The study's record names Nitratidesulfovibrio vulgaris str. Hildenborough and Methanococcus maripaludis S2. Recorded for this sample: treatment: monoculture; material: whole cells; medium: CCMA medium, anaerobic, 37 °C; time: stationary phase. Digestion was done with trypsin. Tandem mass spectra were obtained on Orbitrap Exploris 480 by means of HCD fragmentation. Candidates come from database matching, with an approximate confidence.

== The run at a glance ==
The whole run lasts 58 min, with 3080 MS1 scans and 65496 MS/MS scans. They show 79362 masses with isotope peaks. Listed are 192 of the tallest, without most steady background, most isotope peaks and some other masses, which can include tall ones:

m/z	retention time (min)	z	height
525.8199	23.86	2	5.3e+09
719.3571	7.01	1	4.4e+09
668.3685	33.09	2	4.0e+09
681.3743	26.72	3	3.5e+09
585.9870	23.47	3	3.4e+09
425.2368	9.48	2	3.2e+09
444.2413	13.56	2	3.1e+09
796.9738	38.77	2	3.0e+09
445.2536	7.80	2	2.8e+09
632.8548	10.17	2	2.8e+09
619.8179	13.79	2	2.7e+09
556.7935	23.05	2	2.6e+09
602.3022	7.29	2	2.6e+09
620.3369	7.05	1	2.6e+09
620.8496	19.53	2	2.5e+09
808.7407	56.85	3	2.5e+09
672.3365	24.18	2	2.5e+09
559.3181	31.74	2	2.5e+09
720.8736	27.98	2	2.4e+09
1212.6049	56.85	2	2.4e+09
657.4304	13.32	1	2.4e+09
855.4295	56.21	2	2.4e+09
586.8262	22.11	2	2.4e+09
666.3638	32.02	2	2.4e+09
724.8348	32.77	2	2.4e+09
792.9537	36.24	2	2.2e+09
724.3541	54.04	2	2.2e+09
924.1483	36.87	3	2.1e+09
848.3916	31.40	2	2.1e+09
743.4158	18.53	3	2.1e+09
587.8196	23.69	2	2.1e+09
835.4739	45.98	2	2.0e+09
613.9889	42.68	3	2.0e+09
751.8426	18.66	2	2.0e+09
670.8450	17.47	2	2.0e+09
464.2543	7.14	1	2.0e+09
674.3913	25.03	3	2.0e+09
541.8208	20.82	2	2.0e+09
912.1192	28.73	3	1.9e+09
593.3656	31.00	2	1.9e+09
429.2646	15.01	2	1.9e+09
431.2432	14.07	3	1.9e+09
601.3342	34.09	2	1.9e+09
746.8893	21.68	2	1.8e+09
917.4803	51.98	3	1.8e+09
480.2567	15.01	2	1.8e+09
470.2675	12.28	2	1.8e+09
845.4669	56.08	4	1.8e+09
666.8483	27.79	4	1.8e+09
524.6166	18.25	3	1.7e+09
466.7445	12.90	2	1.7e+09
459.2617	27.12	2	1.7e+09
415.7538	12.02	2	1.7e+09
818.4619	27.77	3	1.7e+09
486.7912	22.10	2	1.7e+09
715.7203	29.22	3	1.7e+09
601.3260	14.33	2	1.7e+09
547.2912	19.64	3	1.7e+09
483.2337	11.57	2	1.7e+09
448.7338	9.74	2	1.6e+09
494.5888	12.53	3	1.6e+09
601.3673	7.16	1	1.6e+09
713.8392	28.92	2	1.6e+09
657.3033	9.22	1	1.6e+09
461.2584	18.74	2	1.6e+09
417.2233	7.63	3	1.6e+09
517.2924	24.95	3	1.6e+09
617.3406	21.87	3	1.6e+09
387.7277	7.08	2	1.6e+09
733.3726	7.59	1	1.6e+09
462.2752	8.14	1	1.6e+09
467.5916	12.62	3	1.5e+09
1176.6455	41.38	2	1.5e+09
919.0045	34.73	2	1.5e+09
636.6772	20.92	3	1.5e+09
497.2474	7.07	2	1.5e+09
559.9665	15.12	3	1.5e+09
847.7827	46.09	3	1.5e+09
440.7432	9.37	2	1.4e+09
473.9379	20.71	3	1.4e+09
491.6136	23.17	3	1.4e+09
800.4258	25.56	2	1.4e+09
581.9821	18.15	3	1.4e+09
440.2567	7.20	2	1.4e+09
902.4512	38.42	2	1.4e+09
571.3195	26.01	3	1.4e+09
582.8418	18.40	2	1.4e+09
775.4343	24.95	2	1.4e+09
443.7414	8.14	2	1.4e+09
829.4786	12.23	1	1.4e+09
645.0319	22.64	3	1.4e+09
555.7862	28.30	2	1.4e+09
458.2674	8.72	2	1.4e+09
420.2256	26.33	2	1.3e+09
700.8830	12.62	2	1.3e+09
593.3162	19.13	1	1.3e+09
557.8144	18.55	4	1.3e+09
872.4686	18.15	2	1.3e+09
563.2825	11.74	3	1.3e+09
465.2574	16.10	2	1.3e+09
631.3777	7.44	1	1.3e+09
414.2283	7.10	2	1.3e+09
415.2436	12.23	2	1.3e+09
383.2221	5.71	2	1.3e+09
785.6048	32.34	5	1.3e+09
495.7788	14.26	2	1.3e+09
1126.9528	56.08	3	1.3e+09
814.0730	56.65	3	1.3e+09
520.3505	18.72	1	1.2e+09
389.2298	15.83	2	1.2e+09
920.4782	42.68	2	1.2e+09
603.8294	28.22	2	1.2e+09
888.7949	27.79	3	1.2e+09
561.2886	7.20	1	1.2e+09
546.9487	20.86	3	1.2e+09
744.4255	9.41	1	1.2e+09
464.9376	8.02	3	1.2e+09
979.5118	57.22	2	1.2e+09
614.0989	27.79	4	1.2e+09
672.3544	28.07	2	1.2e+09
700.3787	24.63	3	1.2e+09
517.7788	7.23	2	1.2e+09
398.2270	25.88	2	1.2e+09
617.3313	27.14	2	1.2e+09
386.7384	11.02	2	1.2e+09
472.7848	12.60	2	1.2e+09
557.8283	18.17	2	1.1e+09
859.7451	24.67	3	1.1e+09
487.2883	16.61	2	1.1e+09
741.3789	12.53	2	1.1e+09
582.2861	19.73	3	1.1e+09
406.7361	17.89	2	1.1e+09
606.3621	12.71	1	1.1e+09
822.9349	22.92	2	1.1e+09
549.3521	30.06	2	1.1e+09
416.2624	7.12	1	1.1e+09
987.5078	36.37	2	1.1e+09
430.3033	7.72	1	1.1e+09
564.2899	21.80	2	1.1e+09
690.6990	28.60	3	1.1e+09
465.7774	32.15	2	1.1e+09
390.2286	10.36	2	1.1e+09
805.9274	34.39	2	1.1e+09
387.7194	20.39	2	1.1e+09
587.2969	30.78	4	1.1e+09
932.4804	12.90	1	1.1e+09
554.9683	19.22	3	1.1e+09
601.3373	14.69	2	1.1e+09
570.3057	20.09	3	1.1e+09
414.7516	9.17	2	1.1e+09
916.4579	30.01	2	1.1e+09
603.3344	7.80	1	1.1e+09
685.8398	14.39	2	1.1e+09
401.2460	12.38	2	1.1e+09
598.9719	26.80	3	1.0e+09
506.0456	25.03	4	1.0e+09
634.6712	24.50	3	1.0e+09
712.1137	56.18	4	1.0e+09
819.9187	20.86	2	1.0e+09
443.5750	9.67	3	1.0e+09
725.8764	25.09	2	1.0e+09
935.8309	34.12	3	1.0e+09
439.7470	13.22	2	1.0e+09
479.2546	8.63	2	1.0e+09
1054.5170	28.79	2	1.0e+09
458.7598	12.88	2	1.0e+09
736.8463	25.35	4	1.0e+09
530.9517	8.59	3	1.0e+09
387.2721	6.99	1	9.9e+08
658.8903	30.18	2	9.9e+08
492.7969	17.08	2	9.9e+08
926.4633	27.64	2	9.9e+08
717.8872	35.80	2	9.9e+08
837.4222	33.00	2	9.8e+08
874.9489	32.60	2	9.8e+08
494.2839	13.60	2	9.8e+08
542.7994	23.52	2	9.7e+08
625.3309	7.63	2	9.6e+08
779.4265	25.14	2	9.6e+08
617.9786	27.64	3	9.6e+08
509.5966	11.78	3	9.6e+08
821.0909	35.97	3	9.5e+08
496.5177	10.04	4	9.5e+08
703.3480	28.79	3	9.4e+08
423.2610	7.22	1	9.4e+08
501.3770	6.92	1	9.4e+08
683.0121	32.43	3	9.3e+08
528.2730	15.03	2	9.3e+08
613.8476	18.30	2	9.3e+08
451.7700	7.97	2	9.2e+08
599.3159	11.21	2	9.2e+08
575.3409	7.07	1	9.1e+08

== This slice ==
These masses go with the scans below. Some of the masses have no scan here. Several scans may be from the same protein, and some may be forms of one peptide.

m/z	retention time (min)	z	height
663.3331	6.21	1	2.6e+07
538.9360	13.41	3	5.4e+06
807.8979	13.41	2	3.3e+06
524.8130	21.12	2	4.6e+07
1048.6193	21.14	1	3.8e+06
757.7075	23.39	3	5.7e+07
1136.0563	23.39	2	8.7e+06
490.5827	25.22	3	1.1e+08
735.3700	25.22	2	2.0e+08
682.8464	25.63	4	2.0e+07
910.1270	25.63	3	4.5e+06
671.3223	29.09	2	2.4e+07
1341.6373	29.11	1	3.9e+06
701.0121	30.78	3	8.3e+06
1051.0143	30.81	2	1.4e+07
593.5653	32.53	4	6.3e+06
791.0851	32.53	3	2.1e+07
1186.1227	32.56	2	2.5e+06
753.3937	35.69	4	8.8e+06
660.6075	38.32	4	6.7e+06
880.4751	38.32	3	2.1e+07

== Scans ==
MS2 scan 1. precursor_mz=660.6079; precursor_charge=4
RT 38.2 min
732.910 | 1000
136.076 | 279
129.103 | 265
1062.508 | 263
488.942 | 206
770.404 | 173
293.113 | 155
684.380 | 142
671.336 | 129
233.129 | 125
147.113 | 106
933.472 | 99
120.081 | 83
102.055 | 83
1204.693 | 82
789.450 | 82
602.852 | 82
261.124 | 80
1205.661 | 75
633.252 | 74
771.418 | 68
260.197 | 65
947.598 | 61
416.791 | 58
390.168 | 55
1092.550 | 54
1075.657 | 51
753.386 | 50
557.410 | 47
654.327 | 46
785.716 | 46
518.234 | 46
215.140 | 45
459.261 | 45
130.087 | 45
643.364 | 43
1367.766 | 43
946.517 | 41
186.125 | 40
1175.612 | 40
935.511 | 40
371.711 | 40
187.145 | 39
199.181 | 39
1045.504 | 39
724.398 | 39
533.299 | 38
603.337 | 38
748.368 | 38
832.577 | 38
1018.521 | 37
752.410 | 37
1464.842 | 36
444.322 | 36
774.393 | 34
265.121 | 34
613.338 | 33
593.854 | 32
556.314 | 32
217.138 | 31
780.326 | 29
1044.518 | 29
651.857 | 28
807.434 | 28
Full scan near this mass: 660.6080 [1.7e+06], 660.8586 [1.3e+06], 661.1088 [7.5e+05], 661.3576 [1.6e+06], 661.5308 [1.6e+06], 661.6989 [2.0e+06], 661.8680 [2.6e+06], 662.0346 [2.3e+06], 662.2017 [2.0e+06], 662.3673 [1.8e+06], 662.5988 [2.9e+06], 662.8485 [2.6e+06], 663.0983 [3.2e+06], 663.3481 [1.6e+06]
Call: GKLENEVYEIPYEQDFKIALLK, 0.99
Source protein: S-inosyl-L-homocysteine hydrolase (ahcY, Q6LYR8)
Fragment ions:
732.910: y12++
136.076: imm(Y)
129.103: y1-H2O
1062.508: b9
488.942: y12+++
770.404: b7
293.113: int. YE
684.380: y11++
671.336: b6
233.129: int. PY-CO
147.113: y1
933.472: b8
120.081: imm(F)
102.055: imm(E)
1204.693: y10
789.450: y13++
602.852: y10++
261.124: int. PY
633.252: int. PYEQD
260.197: y2
947.598: y8
416.791: y7++
390.168: int. PYE
1075.657: y9
753.386: b7-NH3
557.410: y5
130.087: y1-NH3
1367.766: y11
186.125: b2
1175.612: b10
935.511: y15++
187.145: y3++
1045.504: b9-NH3
724.398: y12-NH3++
832.577: y7
444.322: y4
265.121: int. YE-CO
593.854: y10-H2O++
780.326: int. PYEQDF
1044.518: b9-H2O

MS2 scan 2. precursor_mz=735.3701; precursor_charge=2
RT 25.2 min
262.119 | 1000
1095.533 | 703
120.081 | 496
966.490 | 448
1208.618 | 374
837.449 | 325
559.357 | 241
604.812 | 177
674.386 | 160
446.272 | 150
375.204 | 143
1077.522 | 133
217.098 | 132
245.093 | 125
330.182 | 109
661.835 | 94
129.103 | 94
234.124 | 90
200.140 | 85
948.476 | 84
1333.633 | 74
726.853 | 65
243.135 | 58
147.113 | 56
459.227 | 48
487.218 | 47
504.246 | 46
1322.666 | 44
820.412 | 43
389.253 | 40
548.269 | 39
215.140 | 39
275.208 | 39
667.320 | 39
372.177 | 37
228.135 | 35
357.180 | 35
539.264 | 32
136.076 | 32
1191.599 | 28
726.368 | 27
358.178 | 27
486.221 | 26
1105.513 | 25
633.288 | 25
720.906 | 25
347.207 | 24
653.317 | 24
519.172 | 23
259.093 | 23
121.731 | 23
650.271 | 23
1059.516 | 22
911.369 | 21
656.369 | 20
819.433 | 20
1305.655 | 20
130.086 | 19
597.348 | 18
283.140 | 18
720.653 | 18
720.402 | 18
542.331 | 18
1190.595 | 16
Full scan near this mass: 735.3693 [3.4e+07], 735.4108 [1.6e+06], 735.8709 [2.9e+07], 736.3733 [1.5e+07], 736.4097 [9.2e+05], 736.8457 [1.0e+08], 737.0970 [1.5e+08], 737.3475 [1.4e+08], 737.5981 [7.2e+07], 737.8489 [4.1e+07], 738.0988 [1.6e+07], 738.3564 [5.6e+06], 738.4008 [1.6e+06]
Call: FNIEEYDLGNKK, 0.99
Source protein: S-inosyl-L-homocysteine hydrolase (ahcY, Q6LYR8)
Fragment ions:
262.119: b2
1095.533: y9
120.081: imm(F)
966.490: y8
1208.618: y10
837.449: y7
559.357: y5
604.812: y10++
674.386: y6
446.272: y4
375.204: b3
1077.522: y9-H2O
245.093: b2-NH3
661.835: y11++
129.103: y1-H2O
234.124: a2
200.140: int. NI-CO
948.476: y8-H2O
726.853: precursor-NH3++
243.135: int. IE
147.113: y1
487.218: b4-NH3
504.246: b4
1322.666: y11
389.253: y3
548.269: y9++
215.140: int. IE-CO
275.208: y2
372.177: int. IEE
228.135: int. NI
357.180: int. NIE
539.264: y9-H2O++
136.076: imm(Y)
1191.599: y10-NH3
726.368: precursor-H2O++
358.178: b3-NH3
486.221: int. NIEE
633.288: b5
347.207: a3
259.093: int. EE
656.369: y6-H2O
819.433: y7-H2O
130.086: y1-NH3
542.331: y5-NH3

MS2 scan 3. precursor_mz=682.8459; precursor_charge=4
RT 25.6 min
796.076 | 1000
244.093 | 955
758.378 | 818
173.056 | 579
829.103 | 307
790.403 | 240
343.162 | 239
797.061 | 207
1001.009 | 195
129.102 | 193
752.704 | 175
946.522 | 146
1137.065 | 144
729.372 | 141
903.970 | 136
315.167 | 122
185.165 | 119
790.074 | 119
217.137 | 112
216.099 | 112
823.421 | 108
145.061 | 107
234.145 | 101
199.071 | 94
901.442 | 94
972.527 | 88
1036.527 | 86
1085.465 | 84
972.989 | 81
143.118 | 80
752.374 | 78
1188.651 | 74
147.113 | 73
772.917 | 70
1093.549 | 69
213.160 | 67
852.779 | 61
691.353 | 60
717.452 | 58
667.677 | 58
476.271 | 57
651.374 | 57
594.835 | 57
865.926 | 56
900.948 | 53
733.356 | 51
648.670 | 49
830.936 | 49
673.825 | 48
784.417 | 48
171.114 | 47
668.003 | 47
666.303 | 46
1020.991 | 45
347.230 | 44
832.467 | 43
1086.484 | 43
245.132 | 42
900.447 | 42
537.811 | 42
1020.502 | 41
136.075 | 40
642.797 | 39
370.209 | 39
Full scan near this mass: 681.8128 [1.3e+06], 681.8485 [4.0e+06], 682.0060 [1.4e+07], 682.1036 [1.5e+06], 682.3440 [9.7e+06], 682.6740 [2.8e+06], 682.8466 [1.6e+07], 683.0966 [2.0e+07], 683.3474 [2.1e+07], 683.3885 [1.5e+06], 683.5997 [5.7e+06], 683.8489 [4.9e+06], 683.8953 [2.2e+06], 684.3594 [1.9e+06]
Call: DGAVLSNAGHFDNEINKNDLKELSK, 0.99
Source protein: S-inosyl-L-homocysteine hydrolase (ahcY, Q6LYR8)
Fragment ions:
796.076: y21+++
244.093: b3
758.378: y20+++
173.056: b2
829.103: y22+++
343.162: b4
1001.009: y17++
129.102: y1-H2O
946.522: y8
1137.065: y20++
729.372: y19+++
903.970: y15++
315.167: a4
185.165: int. VL-CO
216.099: a3
145.061: a2
234.145: y2
1036.527: y18++
143.118: int. AV-CO
1188.651: y10
147.113: y1
772.917: y13++
1093.549: y19++
213.160: int. VL
852.779: y23+++
691.353: y18+++
717.452: y6
667.677: y17+++
476.271: y4
651.374: y11++
594.835: y10++
648.670: y16+++
171.114: int. AV
347.230: y3
537.811: y9++

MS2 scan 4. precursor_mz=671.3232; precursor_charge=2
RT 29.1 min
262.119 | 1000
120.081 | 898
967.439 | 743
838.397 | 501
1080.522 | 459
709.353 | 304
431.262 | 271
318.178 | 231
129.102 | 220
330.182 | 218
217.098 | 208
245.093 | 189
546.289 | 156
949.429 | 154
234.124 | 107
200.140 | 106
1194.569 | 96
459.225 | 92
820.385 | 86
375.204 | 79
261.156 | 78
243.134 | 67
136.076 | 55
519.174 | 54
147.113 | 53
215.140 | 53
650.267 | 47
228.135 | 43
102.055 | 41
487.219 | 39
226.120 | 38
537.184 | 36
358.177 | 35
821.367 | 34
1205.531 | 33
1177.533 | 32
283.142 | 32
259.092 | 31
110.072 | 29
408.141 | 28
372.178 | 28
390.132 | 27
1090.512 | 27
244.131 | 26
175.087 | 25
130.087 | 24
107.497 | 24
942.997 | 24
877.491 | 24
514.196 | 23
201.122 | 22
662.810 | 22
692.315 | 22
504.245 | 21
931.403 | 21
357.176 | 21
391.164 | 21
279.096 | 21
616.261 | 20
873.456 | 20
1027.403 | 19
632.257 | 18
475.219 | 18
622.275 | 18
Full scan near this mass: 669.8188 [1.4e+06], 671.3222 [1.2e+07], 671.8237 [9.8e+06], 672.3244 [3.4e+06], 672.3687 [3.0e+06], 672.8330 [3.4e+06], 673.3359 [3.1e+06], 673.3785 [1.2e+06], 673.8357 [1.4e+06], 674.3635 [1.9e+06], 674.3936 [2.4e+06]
Relative to scan 2, the neutral mass is about 128.09 Da lighter. The peaks in common include that scan's b2, b3, b4 and y1. Shifted by that mass: scan 2's y3 to 261.156 (y2 here), y4 to 318.178 (y3 here), y5 to 431.262 (y4 here), y6 to 546.289 (y5 here), y7 to 709.353 (y6 here).
Call: FNIEEYDLGNK, 0.99
Source protein: S-inosyl-L-homocysteine hydrolase (ahcY, Q6LYR8)
Fragment ions:
262.119: b2
120.081: imm(F)
967.439: y8
838.397: y7
1080.522: y9
709.353: y6
431.262: y4
318.178: y3
129.102: y1-H2O
245.093: b2-NH3
546.289: y5
949.429: y8-H2O
234.124: a2
200.140: int. NI-CO
1194.569: y10
820.385: y7-H2O
375.204: b3
261.156: y2
243.134: int. IE
136.076: imm(Y)
147.113: y1
215.140: int. IE-CO
228.135: int. NI
102.055: imm(E)
487.219: b4-NH3
537.184: int. EEYD
358.177: b3-NH3
821.367: y7-NH3
259.092: int. EE
408.141: int. EYD
372.178: int. IEE
390.132: int. EYD-H2O
244.131: y2-NH3
130.087: y1-NH3
662.810: precursor-NH3++
504.245: b4
357.176: int. NIE
279.096: int. YD
616.261: b5-NH3
475.219: y8-H2O++

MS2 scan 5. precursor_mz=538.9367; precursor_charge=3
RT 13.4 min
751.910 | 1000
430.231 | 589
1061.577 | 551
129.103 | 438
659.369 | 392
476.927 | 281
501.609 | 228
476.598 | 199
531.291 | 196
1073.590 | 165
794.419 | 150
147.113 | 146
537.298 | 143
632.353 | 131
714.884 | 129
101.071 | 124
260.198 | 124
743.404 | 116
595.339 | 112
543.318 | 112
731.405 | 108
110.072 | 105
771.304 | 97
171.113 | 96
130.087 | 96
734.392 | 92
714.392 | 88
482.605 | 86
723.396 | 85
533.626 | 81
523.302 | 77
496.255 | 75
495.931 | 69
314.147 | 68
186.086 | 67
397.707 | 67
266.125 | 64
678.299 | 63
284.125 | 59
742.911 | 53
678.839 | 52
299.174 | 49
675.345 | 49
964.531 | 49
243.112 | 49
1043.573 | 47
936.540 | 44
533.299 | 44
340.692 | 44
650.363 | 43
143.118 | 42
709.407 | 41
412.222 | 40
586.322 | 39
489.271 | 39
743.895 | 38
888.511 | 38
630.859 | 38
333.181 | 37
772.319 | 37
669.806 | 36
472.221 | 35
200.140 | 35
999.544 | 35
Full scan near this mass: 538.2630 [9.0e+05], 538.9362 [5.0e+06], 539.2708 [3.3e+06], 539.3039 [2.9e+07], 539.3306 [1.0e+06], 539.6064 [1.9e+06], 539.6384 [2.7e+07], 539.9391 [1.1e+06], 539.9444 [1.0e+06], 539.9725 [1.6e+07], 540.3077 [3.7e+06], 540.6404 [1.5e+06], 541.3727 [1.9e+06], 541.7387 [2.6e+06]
Call: AGHFDNEINKNDLK, 0.85
Source protein: S-inosyl-L-homocysteine hydrolase (ahcY, Q6LYR8)
Fragment ions:
129.103: y1-H2O
147.113: y1
101.071: a2
260.198: y2
731.405: y6
110.072: imm(H)
771.304: b7
130.087: y1-NH3
714.392: y6-NH3
266.125: b3
678.299: b12++
675.345: y11++
489.271: y4

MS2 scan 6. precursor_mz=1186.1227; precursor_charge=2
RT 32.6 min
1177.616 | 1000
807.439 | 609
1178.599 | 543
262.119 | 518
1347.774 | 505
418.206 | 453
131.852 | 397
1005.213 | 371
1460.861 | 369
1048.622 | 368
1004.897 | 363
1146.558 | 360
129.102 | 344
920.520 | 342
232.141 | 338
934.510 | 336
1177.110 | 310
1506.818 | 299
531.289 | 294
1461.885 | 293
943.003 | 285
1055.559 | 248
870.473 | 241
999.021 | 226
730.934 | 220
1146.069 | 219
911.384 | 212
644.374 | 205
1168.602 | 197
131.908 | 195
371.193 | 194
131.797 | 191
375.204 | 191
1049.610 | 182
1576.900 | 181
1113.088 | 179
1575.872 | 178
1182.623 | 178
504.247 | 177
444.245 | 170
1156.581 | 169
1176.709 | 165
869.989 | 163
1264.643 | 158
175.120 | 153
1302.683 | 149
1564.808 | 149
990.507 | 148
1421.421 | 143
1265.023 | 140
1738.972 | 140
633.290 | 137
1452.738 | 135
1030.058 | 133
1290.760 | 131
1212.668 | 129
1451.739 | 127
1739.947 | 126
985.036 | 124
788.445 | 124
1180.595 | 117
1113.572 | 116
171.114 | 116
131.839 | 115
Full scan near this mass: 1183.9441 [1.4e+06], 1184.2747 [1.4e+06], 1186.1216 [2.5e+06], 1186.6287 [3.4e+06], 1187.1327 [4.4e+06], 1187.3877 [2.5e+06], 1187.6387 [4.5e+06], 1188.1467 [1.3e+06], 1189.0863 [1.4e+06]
Compared with scan 2, this peptide measures about 901.51 Da heavier. Shared peaks include scan 2's b2, b3, b4 and b5. Shifted by that mass: that scan's y1 to 1048.622 (y9 here), y2 to 1176.709 (y10 here), y3 to 1290.760 (y11 here), y4 to 1347.774 (y12 here), y5 to 1460.861 (y13 here).
Call: FNIEEYDLGNKKIYLLGEGR, 0.99
Source protein: S-inosyl-L-homocysteine hydrolase (ahcY, Q6LYR8)
Fragment ions:
1177.616: precursor-NH3++
807.439: y7
262.119: b2
1347.774: y12
418.206: y4
1460.861: y13
1048.622: y9
920.520: y8
232.141: y2
934.510: y16++
1177.110: precursor-H2O++
531.289: y5
1055.559: y18++
999.021: y17++
730.934: y13++
911.384: b7
644.374: y6
375.204: b3
1575.872: y14
504.247: b4
1176.709: y10
869.989: y15++
175.120: y1
1564.808: b13
990.507: y17-NH3++
1738.972: y15
633.290: b5
1452.738: b12 isotope
1290.760: y11
1451.739: b12
788.445: y14++
171.114: int. LG

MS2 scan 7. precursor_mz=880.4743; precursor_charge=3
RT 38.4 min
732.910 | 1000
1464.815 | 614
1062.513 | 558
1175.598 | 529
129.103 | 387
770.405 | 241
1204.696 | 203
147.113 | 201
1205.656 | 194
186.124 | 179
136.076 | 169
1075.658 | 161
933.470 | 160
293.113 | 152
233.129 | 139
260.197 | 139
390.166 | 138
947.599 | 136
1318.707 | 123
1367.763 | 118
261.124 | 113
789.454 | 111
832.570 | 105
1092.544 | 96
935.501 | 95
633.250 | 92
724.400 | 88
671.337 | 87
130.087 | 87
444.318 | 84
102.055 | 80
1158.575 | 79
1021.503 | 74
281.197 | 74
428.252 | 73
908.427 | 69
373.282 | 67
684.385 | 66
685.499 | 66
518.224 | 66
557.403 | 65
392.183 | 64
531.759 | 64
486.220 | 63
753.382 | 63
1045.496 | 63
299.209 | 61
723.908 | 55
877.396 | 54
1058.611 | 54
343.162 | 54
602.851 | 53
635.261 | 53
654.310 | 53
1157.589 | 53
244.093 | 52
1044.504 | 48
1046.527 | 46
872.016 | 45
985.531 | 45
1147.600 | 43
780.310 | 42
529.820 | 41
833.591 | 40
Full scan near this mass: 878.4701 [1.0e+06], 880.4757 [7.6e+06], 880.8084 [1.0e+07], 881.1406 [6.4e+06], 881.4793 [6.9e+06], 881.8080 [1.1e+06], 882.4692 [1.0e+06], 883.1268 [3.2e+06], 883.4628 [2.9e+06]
Same neutral mass as scan 1, at another charge and at about the same time. Shared peaks include that scan's y9, y10, y10++, y11, y11++, y12++, y13++ and y15++.
Call: GKLENEVYEIPYEQDFKIALLK, 0.99
Source protein: S-inosyl-L-homocysteine hydrolase (ahcY, Q6LYR8)
Fragment ions:
732.910: y12++
1464.815: y12
1062.513: b9
1175.598: b10
129.103: y1-H2O
770.405: b7
1204.696: y10
147.113: y1
186.124: b2
136.076: imm(Y)
1075.658: y9
933.470: b8
293.113: int. YE
233.129: int. PY-CO
260.197: y2
390.166: int. PYE
947.599: y8
1367.763: y11
261.124: int. PY
789.454: y13++
832.570: y7
935.501: y15++
633.250: int. PYEQD
724.400: y12-NH3++
671.337: b6
130.087: y1-NH3
444.318: y4
102.055: imm(E)
1158.575: b10-NH3
281.197: b3-H2O
428.252: b4
373.282: y3
684.385: y11++
685.499: y6
518.224: int. PYEQ
557.403: y5
392.183: int. EVY
531.759: b9++
486.220: int. LENE
753.382: b7-NH3
1045.496: b9-NH3
299.209: b3
723.908: y12-H2O++
343.162: int. NEV
602.851: y10++
654.310: b6-NH3
1157.589: b10-H2O
244.093: int. EN
1044.504: b9-H2O
1147.600: a10
529.820: y9-NH3++

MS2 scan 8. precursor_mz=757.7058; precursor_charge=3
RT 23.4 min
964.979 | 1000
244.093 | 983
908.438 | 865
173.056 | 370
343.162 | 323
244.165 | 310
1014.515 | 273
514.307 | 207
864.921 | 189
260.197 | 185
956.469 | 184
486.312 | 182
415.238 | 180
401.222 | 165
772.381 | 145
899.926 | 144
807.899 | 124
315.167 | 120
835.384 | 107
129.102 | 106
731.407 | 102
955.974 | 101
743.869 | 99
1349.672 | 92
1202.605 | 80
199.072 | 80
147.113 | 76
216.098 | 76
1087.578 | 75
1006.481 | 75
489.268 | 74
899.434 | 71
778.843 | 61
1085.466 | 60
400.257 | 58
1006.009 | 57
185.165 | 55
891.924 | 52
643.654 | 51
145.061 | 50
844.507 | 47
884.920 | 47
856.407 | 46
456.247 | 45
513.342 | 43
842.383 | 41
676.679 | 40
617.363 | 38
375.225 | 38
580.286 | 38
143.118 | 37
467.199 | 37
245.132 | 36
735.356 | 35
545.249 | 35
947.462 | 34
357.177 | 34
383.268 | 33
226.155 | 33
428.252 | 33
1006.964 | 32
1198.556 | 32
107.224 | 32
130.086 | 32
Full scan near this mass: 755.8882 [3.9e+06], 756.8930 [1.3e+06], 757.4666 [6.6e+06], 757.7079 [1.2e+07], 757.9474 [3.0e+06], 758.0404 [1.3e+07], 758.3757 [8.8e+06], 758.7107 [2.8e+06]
Against scan 3, the neutral mass is about 457.26 Da lighter. Recurring here: that scan's b2, b3, b4 and y1. Moved by the same mass, divided by the ion's charge: scan 3's y6 to 260.197 (y2 here), y8 to 489.268 (y4 here), y10 to 731.407 (y6 here), y17++ to 772.381 (y13++ here), y18++ to 807.899 (y14++ here).
Call: DGAVLSNAGHFDNEINKNDLK, 0.99
Source protein: S-inosyl-L-homocysteine hydrolase (ahcY, Q6LYR8)
Fragment ions:
964.979: y17++
244.093: b3
908.438: y16++
173.056: b2
343.162: b4
1014.515: y18++
864.921: y15++
260.197: y2
956.469: y17-NH3++
772.381: y13++
899.926: y16-NH3++
807.899: y14++
315.167: a4
129.102: y1-H2O
731.407: y6
955.974: y17-H2O++
743.869: y12++
1349.672: y11
1202.605: y10
147.113: y1
216.098: a3
1087.578: y9
489.268: y4
899.434: y16-H2O++
1006.009: y18-NH3++
891.924: b17++
145.061: a2
856.407: y15-NH3++
456.247: b5
676.679: y18+++
617.363: y5
375.225: y3
735.356: y12-NH3++
357.177: int. NEI
428.252: a5
130.086: y1-NH3

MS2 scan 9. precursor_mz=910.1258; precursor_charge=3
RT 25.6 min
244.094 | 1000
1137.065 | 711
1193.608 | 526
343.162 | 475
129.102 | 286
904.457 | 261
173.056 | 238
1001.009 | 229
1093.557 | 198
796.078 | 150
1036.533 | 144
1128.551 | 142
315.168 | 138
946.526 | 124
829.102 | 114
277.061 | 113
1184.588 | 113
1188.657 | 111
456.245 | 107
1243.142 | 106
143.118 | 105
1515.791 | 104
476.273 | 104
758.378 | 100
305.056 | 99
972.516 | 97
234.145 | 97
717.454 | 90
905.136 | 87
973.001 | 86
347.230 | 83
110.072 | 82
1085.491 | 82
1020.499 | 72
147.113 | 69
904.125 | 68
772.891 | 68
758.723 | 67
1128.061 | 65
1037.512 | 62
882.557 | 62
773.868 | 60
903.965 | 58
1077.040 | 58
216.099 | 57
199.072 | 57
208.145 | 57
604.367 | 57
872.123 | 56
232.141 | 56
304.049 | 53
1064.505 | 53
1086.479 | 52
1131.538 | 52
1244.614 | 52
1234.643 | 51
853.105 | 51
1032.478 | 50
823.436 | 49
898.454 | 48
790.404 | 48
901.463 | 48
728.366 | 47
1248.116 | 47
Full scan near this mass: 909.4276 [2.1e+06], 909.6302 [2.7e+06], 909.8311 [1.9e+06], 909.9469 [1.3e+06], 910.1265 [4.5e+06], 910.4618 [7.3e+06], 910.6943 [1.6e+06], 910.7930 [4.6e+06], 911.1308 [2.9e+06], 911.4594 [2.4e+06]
Same neutral mass as scan 3, at another charge and at about the same time. Shared peaks include that scan's y8, y10, y15++, y17++, y18++, y19++, y20++ and y22+++.
Call: DGAVLSNAGHFDNEINKNDLKELSK, 0.99
Source protein: S-inosyl-L-homocysteine hydrolase (ahcY, Q6LYR8)
Fragment ions:
244.094: b3
1137.065: y20++
1193.608: y21++
343.162: b4
129.102: y1-H2O
904.457: precursor-NH3+++
173.056: b2
1001.009: y17++
1093.557: y19++
1036.533: y18++
1128.551: y20-NH3++
315.168: a4
946.526: y8
829.102: y22+++
1188.657: y10
456.245: b5
1243.142: y22++
476.273: y4
234.145: y2
717.454: y6
347.230: y3
110.072: imm(H)
147.113: y1
904.125: precursor-H2O+++
1128.061: y20-H2O++
903.965: y15++
216.099: a3
604.367: y5
728.366: b8
1248.116: b23++

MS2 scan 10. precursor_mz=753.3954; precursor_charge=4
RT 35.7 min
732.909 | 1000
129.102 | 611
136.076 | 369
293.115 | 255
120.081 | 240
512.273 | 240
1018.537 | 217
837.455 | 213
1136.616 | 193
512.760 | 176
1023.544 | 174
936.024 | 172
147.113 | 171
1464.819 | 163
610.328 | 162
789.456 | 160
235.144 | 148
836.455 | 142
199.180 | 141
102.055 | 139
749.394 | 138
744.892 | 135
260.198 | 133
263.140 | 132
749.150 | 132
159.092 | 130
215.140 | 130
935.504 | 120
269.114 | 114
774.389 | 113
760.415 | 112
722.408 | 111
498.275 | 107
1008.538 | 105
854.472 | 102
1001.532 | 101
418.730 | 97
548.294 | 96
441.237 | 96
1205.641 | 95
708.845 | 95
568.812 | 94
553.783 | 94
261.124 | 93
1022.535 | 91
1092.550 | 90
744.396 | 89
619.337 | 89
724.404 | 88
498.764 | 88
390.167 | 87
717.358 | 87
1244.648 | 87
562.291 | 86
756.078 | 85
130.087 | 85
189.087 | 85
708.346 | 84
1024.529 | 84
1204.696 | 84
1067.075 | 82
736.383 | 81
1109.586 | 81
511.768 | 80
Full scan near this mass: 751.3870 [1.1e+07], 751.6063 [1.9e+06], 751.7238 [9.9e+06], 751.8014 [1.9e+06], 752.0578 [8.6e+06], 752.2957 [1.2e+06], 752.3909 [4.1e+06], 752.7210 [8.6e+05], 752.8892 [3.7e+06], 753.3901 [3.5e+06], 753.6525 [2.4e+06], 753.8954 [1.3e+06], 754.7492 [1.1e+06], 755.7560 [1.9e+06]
Against scan 1, this peptide measures about 371.15 Da heavier. The peaks in common include scan 1's y1, y2, y10, y12++, y13++ and y15++.
Call: ENKGKLENEVYEIPYEQDFKIALLK, 0.90
Source protein: S-inosyl-L-homocysteine hydrolase (ahcY, Q6LYR8)
Fragment ions:
732.909: y12++
129.102: y1-H2O
136.076: imm(Y)
120.081: imm(F)
512.760: b9-H2O++
147.113: y1
1464.819: y12
789.456: y13++
102.055: a1
260.198: y2
749.150: precursor-NH3++++
935.504: y15++
708.845: b12-NH3++
724.404: y12-NH3++
390.167: int. PYE
717.358: b12++
562.291: b10-H2O++
130.087: y1-NH3
708.346: b12-H2O++
1204.696: y10

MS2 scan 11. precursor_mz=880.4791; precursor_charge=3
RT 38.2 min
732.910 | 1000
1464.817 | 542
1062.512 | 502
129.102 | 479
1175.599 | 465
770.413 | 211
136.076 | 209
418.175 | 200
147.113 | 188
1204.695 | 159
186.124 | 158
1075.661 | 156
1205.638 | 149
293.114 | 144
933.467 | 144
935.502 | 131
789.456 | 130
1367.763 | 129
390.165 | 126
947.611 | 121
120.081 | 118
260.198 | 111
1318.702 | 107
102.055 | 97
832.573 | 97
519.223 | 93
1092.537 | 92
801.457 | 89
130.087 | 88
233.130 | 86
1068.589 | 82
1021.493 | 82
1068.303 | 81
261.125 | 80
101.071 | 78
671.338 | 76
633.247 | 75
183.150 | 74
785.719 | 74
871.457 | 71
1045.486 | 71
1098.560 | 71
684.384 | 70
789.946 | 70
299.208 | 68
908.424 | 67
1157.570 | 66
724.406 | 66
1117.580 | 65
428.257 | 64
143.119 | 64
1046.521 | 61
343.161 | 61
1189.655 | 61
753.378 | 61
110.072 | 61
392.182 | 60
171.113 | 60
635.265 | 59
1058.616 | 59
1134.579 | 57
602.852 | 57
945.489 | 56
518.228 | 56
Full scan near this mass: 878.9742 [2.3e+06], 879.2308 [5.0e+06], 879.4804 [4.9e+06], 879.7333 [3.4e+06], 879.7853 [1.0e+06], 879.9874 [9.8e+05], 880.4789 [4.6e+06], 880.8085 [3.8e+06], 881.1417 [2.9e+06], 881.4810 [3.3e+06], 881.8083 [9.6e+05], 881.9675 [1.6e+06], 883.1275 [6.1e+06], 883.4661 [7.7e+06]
The same neutral mass as scan 1, in a different charge state and at about the same time. Shared peaks include that scan's y9, y10, y10++, y11, y11++, y12++, y13++ and y15++.
Call: GKLENEVYEIPYEQDFKIALLK, 0.99
Source protein: S-inosyl-L-homocysteine hydrolase (ahcY, Q6LYR8)
Fragment ions:
732.910: y12++
1464.817: y12
1062.512: b9
129.102: y1-H2O
1175.599: b10
770.413: b7
136.076: imm(Y)
147.113: y1
1204.695: y10
186.124: b2
1075.661: y9
293.114: int. YE
933.467: b8
935.502: y15++
789.456: y13++
1367.763: y11
390.165: int. PYE
120.081: imm(F)
260.198: y2
102.055: imm(E)
832.573: y7
130.087: y1-NH3
233.130: int. PY-CO
261.125: int. PY
101.071: imm(Q)
671.338: b6
1045.486: b9-NH3
1098.560: b18++
684.384: y11++
299.208: b3
1157.570: b10-H2O
724.406: y12-NH3++
428.257: b4
343.161: int. NEV
753.378: b7-NH3
392.182: int. EVY
1058.616: y9-NH3
602.852: y10++
518.228: int. PYEQ

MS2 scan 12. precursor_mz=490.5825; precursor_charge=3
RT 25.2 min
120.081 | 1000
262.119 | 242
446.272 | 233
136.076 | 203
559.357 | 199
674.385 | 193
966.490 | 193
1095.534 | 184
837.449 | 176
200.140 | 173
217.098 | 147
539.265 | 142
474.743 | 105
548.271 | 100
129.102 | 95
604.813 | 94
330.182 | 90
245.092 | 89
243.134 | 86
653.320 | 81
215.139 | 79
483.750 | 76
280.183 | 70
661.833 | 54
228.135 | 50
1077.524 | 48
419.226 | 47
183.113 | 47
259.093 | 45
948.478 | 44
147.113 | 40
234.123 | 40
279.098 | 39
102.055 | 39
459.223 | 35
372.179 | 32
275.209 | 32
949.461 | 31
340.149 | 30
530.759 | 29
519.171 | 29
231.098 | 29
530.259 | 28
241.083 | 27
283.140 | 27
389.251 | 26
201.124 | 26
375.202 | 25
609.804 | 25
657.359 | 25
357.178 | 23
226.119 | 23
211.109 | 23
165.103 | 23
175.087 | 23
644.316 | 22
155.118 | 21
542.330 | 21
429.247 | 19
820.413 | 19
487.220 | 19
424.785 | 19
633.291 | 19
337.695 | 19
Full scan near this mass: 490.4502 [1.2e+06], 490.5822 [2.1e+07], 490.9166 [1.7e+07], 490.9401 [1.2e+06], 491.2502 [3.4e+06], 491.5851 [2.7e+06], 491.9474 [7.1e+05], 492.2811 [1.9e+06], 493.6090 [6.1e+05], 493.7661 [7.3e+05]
Same neutral mass as scan 2, in a different charge state and at about the same time. The peaks in common include scan 2's y5, y6, y7, y8, y9, y9++, y10++ and y11++.
Call: FNIEEYDLGNKK, 0.99
Source protein: S-inosyl-L-homocysteine hydrolase (ahcY, Q6LYR8)
Fragment ions:
120.081: imm(F)
262.119: b2
446.272: y4
136.076: imm(Y)
559.357: y5
674.385: y6
966.490: y8
1095.534: y9
837.449: y7
200.140: int. NI-CO
539.265: y9-H2O++
474.743: y8-H2O++
548.271: y9++
129.102: y1-H2O
604.813: y10++
245.092: b2-NH3
243.134: int. IE
215.139: int. IE-CO
483.750: y8++
280.183: y5++
661.833: y11++
228.135: int. NI
1077.524: y9-H2O
419.226: y7++
259.093: int. EE
948.478: y8-H2O
147.113: y1
234.123: a2
279.098: int. YD
102.055: imm(E)
372.179: int. IEE
275.209: y2
949.461: y8-NH3
231.098: int. EE-CO
241.083: int. EE-H2O
389.251: y3
375.202: b3
657.359: y6-NH3
357.178: int. NIE
542.330: y5-NH3
429.247: y4-NH3
487.220: b4-NH3
633.291: b5
337.695: y6++

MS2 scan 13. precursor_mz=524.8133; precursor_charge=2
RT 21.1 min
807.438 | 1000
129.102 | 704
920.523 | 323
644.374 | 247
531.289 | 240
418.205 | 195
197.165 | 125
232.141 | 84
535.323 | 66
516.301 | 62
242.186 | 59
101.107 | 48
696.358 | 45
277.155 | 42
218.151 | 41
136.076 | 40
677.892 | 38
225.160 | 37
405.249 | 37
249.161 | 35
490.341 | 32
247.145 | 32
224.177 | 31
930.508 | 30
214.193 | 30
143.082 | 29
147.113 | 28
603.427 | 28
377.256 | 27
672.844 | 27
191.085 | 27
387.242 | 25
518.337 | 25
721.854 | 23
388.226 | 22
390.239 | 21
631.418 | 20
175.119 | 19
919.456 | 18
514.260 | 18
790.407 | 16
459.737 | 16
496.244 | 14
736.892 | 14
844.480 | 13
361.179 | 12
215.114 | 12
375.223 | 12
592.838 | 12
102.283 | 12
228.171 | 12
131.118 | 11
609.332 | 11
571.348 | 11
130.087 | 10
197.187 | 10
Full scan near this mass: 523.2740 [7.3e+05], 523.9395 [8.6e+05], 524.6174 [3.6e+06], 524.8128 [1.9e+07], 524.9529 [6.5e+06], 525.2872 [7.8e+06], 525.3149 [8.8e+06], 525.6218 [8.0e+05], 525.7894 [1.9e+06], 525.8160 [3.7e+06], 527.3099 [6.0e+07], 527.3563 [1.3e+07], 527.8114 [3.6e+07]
Compared with scan 6, the neutral mass is about 1322.62 Da lighter. Recurring here: that scan's y1, y2, y4, y5, y6, y7 and y8. Moved by the same mass: that scan's b13 to 242.186 (b2 here).
Call: KIYLLGEGR, 0.99
Source protein: S-inosyl-L-homocysteine hydrolase (ahcY, Q6LYR8)
Fragment ions:
807.438: y7
920.523: y8
644.374: y6
531.289: y5
418.205: y4
232.141: y2
516.301: precursor-NH3++
242.186: b2
101.107: a1
277.155: int. IY
136.076: imm(Y)
225.160: b2-NH3
405.249: b3
249.161: int. IY-CO
490.341: a4
224.177: b2-H2O
214.193: a2
603.427: a5
377.256: a3
387.242: b3-H2O
518.337: b4
388.226: b3-NH3
390.239: int. IYL
631.418: b5
175.119: y1
514.260: y5-NH3
790.407: y7-NH3
361.179: y3
215.114: y2-NH3

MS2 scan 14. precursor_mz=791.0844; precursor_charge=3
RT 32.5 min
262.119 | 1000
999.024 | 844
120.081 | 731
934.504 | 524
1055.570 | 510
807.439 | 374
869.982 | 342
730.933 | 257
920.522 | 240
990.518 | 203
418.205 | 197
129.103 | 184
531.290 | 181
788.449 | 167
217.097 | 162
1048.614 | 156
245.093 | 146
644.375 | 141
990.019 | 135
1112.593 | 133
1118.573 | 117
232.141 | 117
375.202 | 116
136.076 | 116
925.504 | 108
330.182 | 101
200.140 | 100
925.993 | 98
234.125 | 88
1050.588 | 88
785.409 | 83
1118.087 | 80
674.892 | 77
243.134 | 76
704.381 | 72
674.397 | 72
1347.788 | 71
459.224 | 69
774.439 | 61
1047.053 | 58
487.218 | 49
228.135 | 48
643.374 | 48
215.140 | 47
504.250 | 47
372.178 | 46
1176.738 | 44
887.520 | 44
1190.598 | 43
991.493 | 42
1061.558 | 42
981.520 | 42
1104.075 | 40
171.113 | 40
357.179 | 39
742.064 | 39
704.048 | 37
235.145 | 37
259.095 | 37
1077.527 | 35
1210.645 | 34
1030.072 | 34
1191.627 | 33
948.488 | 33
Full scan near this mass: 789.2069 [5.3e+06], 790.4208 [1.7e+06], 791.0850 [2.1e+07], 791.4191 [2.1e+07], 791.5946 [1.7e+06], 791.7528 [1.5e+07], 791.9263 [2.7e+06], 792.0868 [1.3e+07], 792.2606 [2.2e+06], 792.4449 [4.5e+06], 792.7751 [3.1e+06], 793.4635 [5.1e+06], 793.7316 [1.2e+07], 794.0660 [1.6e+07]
Same neutral mass as scan 6, at another charge and at about the same time. Recurring here: that scan's y9, y12, y13++, y14++, y15++, y16++, y17++ and y18++.
Call: FNIEEYDLGNKKIYLLGEGR, 0.99
Source protein: S-inosyl-L-homocysteine hydrolase (ahcY, Q6LYR8)
Fragment ions:
262.119: b2
999.024: y17++
120.081: imm(F)
934.504: y16++
1055.570: y18++
807.439: y7
869.982: y15++
730.933: y13++
920.522: y8
990.518: y17-NH3++
418.205: y4
531.290: y5
788.449: y14++
1048.614: y9
245.093: b2-NH3
644.375: y6
990.019: y17-H2O++
1112.593: y19++
232.141: y2
375.202: b3
136.076: imm(Y)
925.504: y16-H2O++
200.140: int. NI-CO
925.993: y16-NH3++
234.125: a2
785.409: precursor-NH3+++
243.134: int. IE
704.381: y18+++ isotope
674.397: y12++
1347.788: y12
1047.053: y18-NH3++
487.218: b4-NH3
228.135: int. NI
215.140: int. IE-CO
504.250: b4
372.178: int. IEE
1061.558: b18-H2O++
1104.075: y19-NH3++
171.113: int. LG
357.179: int. NIE
742.064: y19+++
704.048: y18+++
259.095: int. EE

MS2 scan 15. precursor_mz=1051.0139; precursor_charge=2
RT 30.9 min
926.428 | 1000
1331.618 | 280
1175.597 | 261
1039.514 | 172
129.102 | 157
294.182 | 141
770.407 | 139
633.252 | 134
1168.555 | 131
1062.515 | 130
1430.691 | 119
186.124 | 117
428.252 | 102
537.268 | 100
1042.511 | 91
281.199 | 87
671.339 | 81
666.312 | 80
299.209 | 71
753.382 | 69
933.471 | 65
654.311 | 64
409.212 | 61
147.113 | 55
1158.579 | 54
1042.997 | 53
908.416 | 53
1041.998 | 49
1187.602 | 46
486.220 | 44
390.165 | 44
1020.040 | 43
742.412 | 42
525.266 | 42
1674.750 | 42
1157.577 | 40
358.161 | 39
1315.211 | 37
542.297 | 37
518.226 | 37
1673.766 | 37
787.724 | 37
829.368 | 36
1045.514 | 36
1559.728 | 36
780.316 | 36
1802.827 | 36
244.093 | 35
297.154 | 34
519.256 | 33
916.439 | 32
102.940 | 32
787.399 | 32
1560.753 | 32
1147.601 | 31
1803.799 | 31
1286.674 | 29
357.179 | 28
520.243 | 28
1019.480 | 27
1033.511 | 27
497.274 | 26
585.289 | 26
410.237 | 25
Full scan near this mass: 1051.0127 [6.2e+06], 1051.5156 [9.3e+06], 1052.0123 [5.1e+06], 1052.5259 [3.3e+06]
Compared with scan 7, this peptide measures about 538.39 Da lighter. Shared peaks include that scan's b3, b4, b6, b7, b8, b9, b10 and y1. Shifted by that mass: that scan's y7 to 294.182 (y2 here), y8 to 409.212 (y3 here), y9 to 537.268 (y4 here), y10 to 666.312 (y5 here), y11 to 829.368 (y6 here).
Call: GKLENEVYEIPYEQDFK, 0.99
Source protein: S-inosyl-L-homocysteine hydrolase (ahcY, Q6LYR8)
Fragment ions:
926.428: y7
1331.618: y10
1175.597: b10
1039.514: y8
129.102: y1-H2O
294.182: y2
770.407: b7
633.252: int. PYEQD
1168.555: y9
1062.515: b9
1430.691: y11
186.124: b2
428.252: b4
537.268: y4
281.199: b3-H2O
671.339: b6
666.312: y5
299.209: b3
753.382: b7-NH3
933.471: b8
654.311: b6-NH3
409.212: y3
147.113: y1
1158.579: b10-NH3
908.416: y7-H2O
486.220: int. LENE
390.165: int. PYE
742.412: a7
525.266: b5-NH3
542.297: b5
518.226: int. PYEQ
1673.766: y13
829.368: y6
1559.728: y12
1802.827: y14
244.093: int. EN
519.256: y4-H2O
916.439: b8-NH3
1147.601: a10
357.179: int. LEN
520.243: y4-NH3
410.237: b4-H2O

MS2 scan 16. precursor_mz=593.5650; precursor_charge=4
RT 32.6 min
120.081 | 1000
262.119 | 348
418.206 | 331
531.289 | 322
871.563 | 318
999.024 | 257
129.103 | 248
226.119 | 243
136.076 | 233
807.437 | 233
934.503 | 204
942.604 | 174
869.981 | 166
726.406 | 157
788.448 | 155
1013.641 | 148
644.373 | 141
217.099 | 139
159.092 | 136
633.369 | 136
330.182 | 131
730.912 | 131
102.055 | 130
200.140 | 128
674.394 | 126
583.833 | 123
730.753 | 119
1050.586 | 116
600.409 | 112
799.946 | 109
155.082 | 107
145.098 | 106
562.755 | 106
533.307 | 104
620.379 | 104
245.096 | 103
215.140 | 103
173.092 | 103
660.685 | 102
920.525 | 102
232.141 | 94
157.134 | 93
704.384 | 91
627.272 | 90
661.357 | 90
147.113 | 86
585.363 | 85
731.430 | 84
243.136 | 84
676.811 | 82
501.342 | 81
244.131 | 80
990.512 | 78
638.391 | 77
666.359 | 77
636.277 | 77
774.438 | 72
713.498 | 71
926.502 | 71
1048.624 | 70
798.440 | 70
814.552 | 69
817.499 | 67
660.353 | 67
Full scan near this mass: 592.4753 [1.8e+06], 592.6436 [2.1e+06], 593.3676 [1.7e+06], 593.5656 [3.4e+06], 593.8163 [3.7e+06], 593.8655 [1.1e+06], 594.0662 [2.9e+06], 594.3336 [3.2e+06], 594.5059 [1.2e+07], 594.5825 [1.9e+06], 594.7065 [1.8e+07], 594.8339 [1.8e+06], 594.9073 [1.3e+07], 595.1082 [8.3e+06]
Same neutral mass as scan 6, in a different charge state and at about the same time. Shared peaks include scan 6's y6, y7, y8, y9, y14++, y15++, y16++ and y17++.
Call: FNIEEYDLGNKKIYLLGEGR, 0.99
Source protein: S-inosyl-L-homocysteine hydrolase (ahcY, Q6LYR8)
Fragment ions:
120.081: imm(F)
262.119: b2
418.206: y4
531.289: y5
999.024: y17++
136.076: imm(Y)
807.437: y7
934.503: y16++
869.981: y15++
788.448: y14++
644.373: y6
102.055: imm(E)
674.394: y12++
245.096: b2-NH3
215.140: int. IE-CO
920.525: y8
232.141: y2
243.136: int. IE
990.512: y17-NH3++
1048.624: y9

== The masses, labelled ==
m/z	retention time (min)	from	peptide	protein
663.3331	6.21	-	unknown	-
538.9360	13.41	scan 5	AGHFDNEINKNDLK	ahcY
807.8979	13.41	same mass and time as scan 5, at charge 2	AGHFDNEINKNDLK	ahcY
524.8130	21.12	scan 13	KIYLLGEGR	ahcY
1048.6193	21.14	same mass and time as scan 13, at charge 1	KIYLLGEGR	ahcY
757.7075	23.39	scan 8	DGAVLSNAGHFDNEINKNDLK	ahcY
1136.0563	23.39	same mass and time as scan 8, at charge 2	DGAVLSNAGHFDNEINKNDLK	ahcY
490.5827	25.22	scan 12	FNIEEYDLGNKK	ahcY
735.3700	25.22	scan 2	FNIEEYDLGNKK	ahcY
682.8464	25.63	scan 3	DGAVLSNAGHFDNEINKNDLKELSK	ahcY
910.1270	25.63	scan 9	DGAVLSNAGHFDNEINKNDLKELSK	ahcY
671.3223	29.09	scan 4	FNIEEYDLGNK	ahcY
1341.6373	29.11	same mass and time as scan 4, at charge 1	FNIEEYDLGNK	ahcY
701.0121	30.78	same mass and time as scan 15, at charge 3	GKLENEVYEIPYEQDFK	ahcY
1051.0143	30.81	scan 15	GKLENEVYEIPYEQDFK	ahcY
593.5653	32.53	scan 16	FNIEEYDLGNKKIYLLGEGR	ahcY
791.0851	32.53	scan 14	FNIEEYDLGNKKIYLLGEGR	ahcY
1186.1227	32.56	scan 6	FNIEEYDLGNKKIYLLGEGR	ahcY
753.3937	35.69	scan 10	ENKGKLENEVYEIPYEQDFKIALLK	ahcY
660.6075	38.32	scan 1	GKLENEVYEIPYEQDFKIALLK	ahcY
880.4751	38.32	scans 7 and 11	GKLENEVYEIPYEQDFKIALLK	ahcY

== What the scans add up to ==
- Scans 1, 2, 3, 4, 5, 6, 7, 8, 9, 10, 11, 12, 13, 14, 15 and 16: 10 peptides of S-inosyl-L-homocysteine hydrolase (ahcY, Q6LYR8). These scans cover residues 284-308, 315-334 and 365-389 of its 415 residues.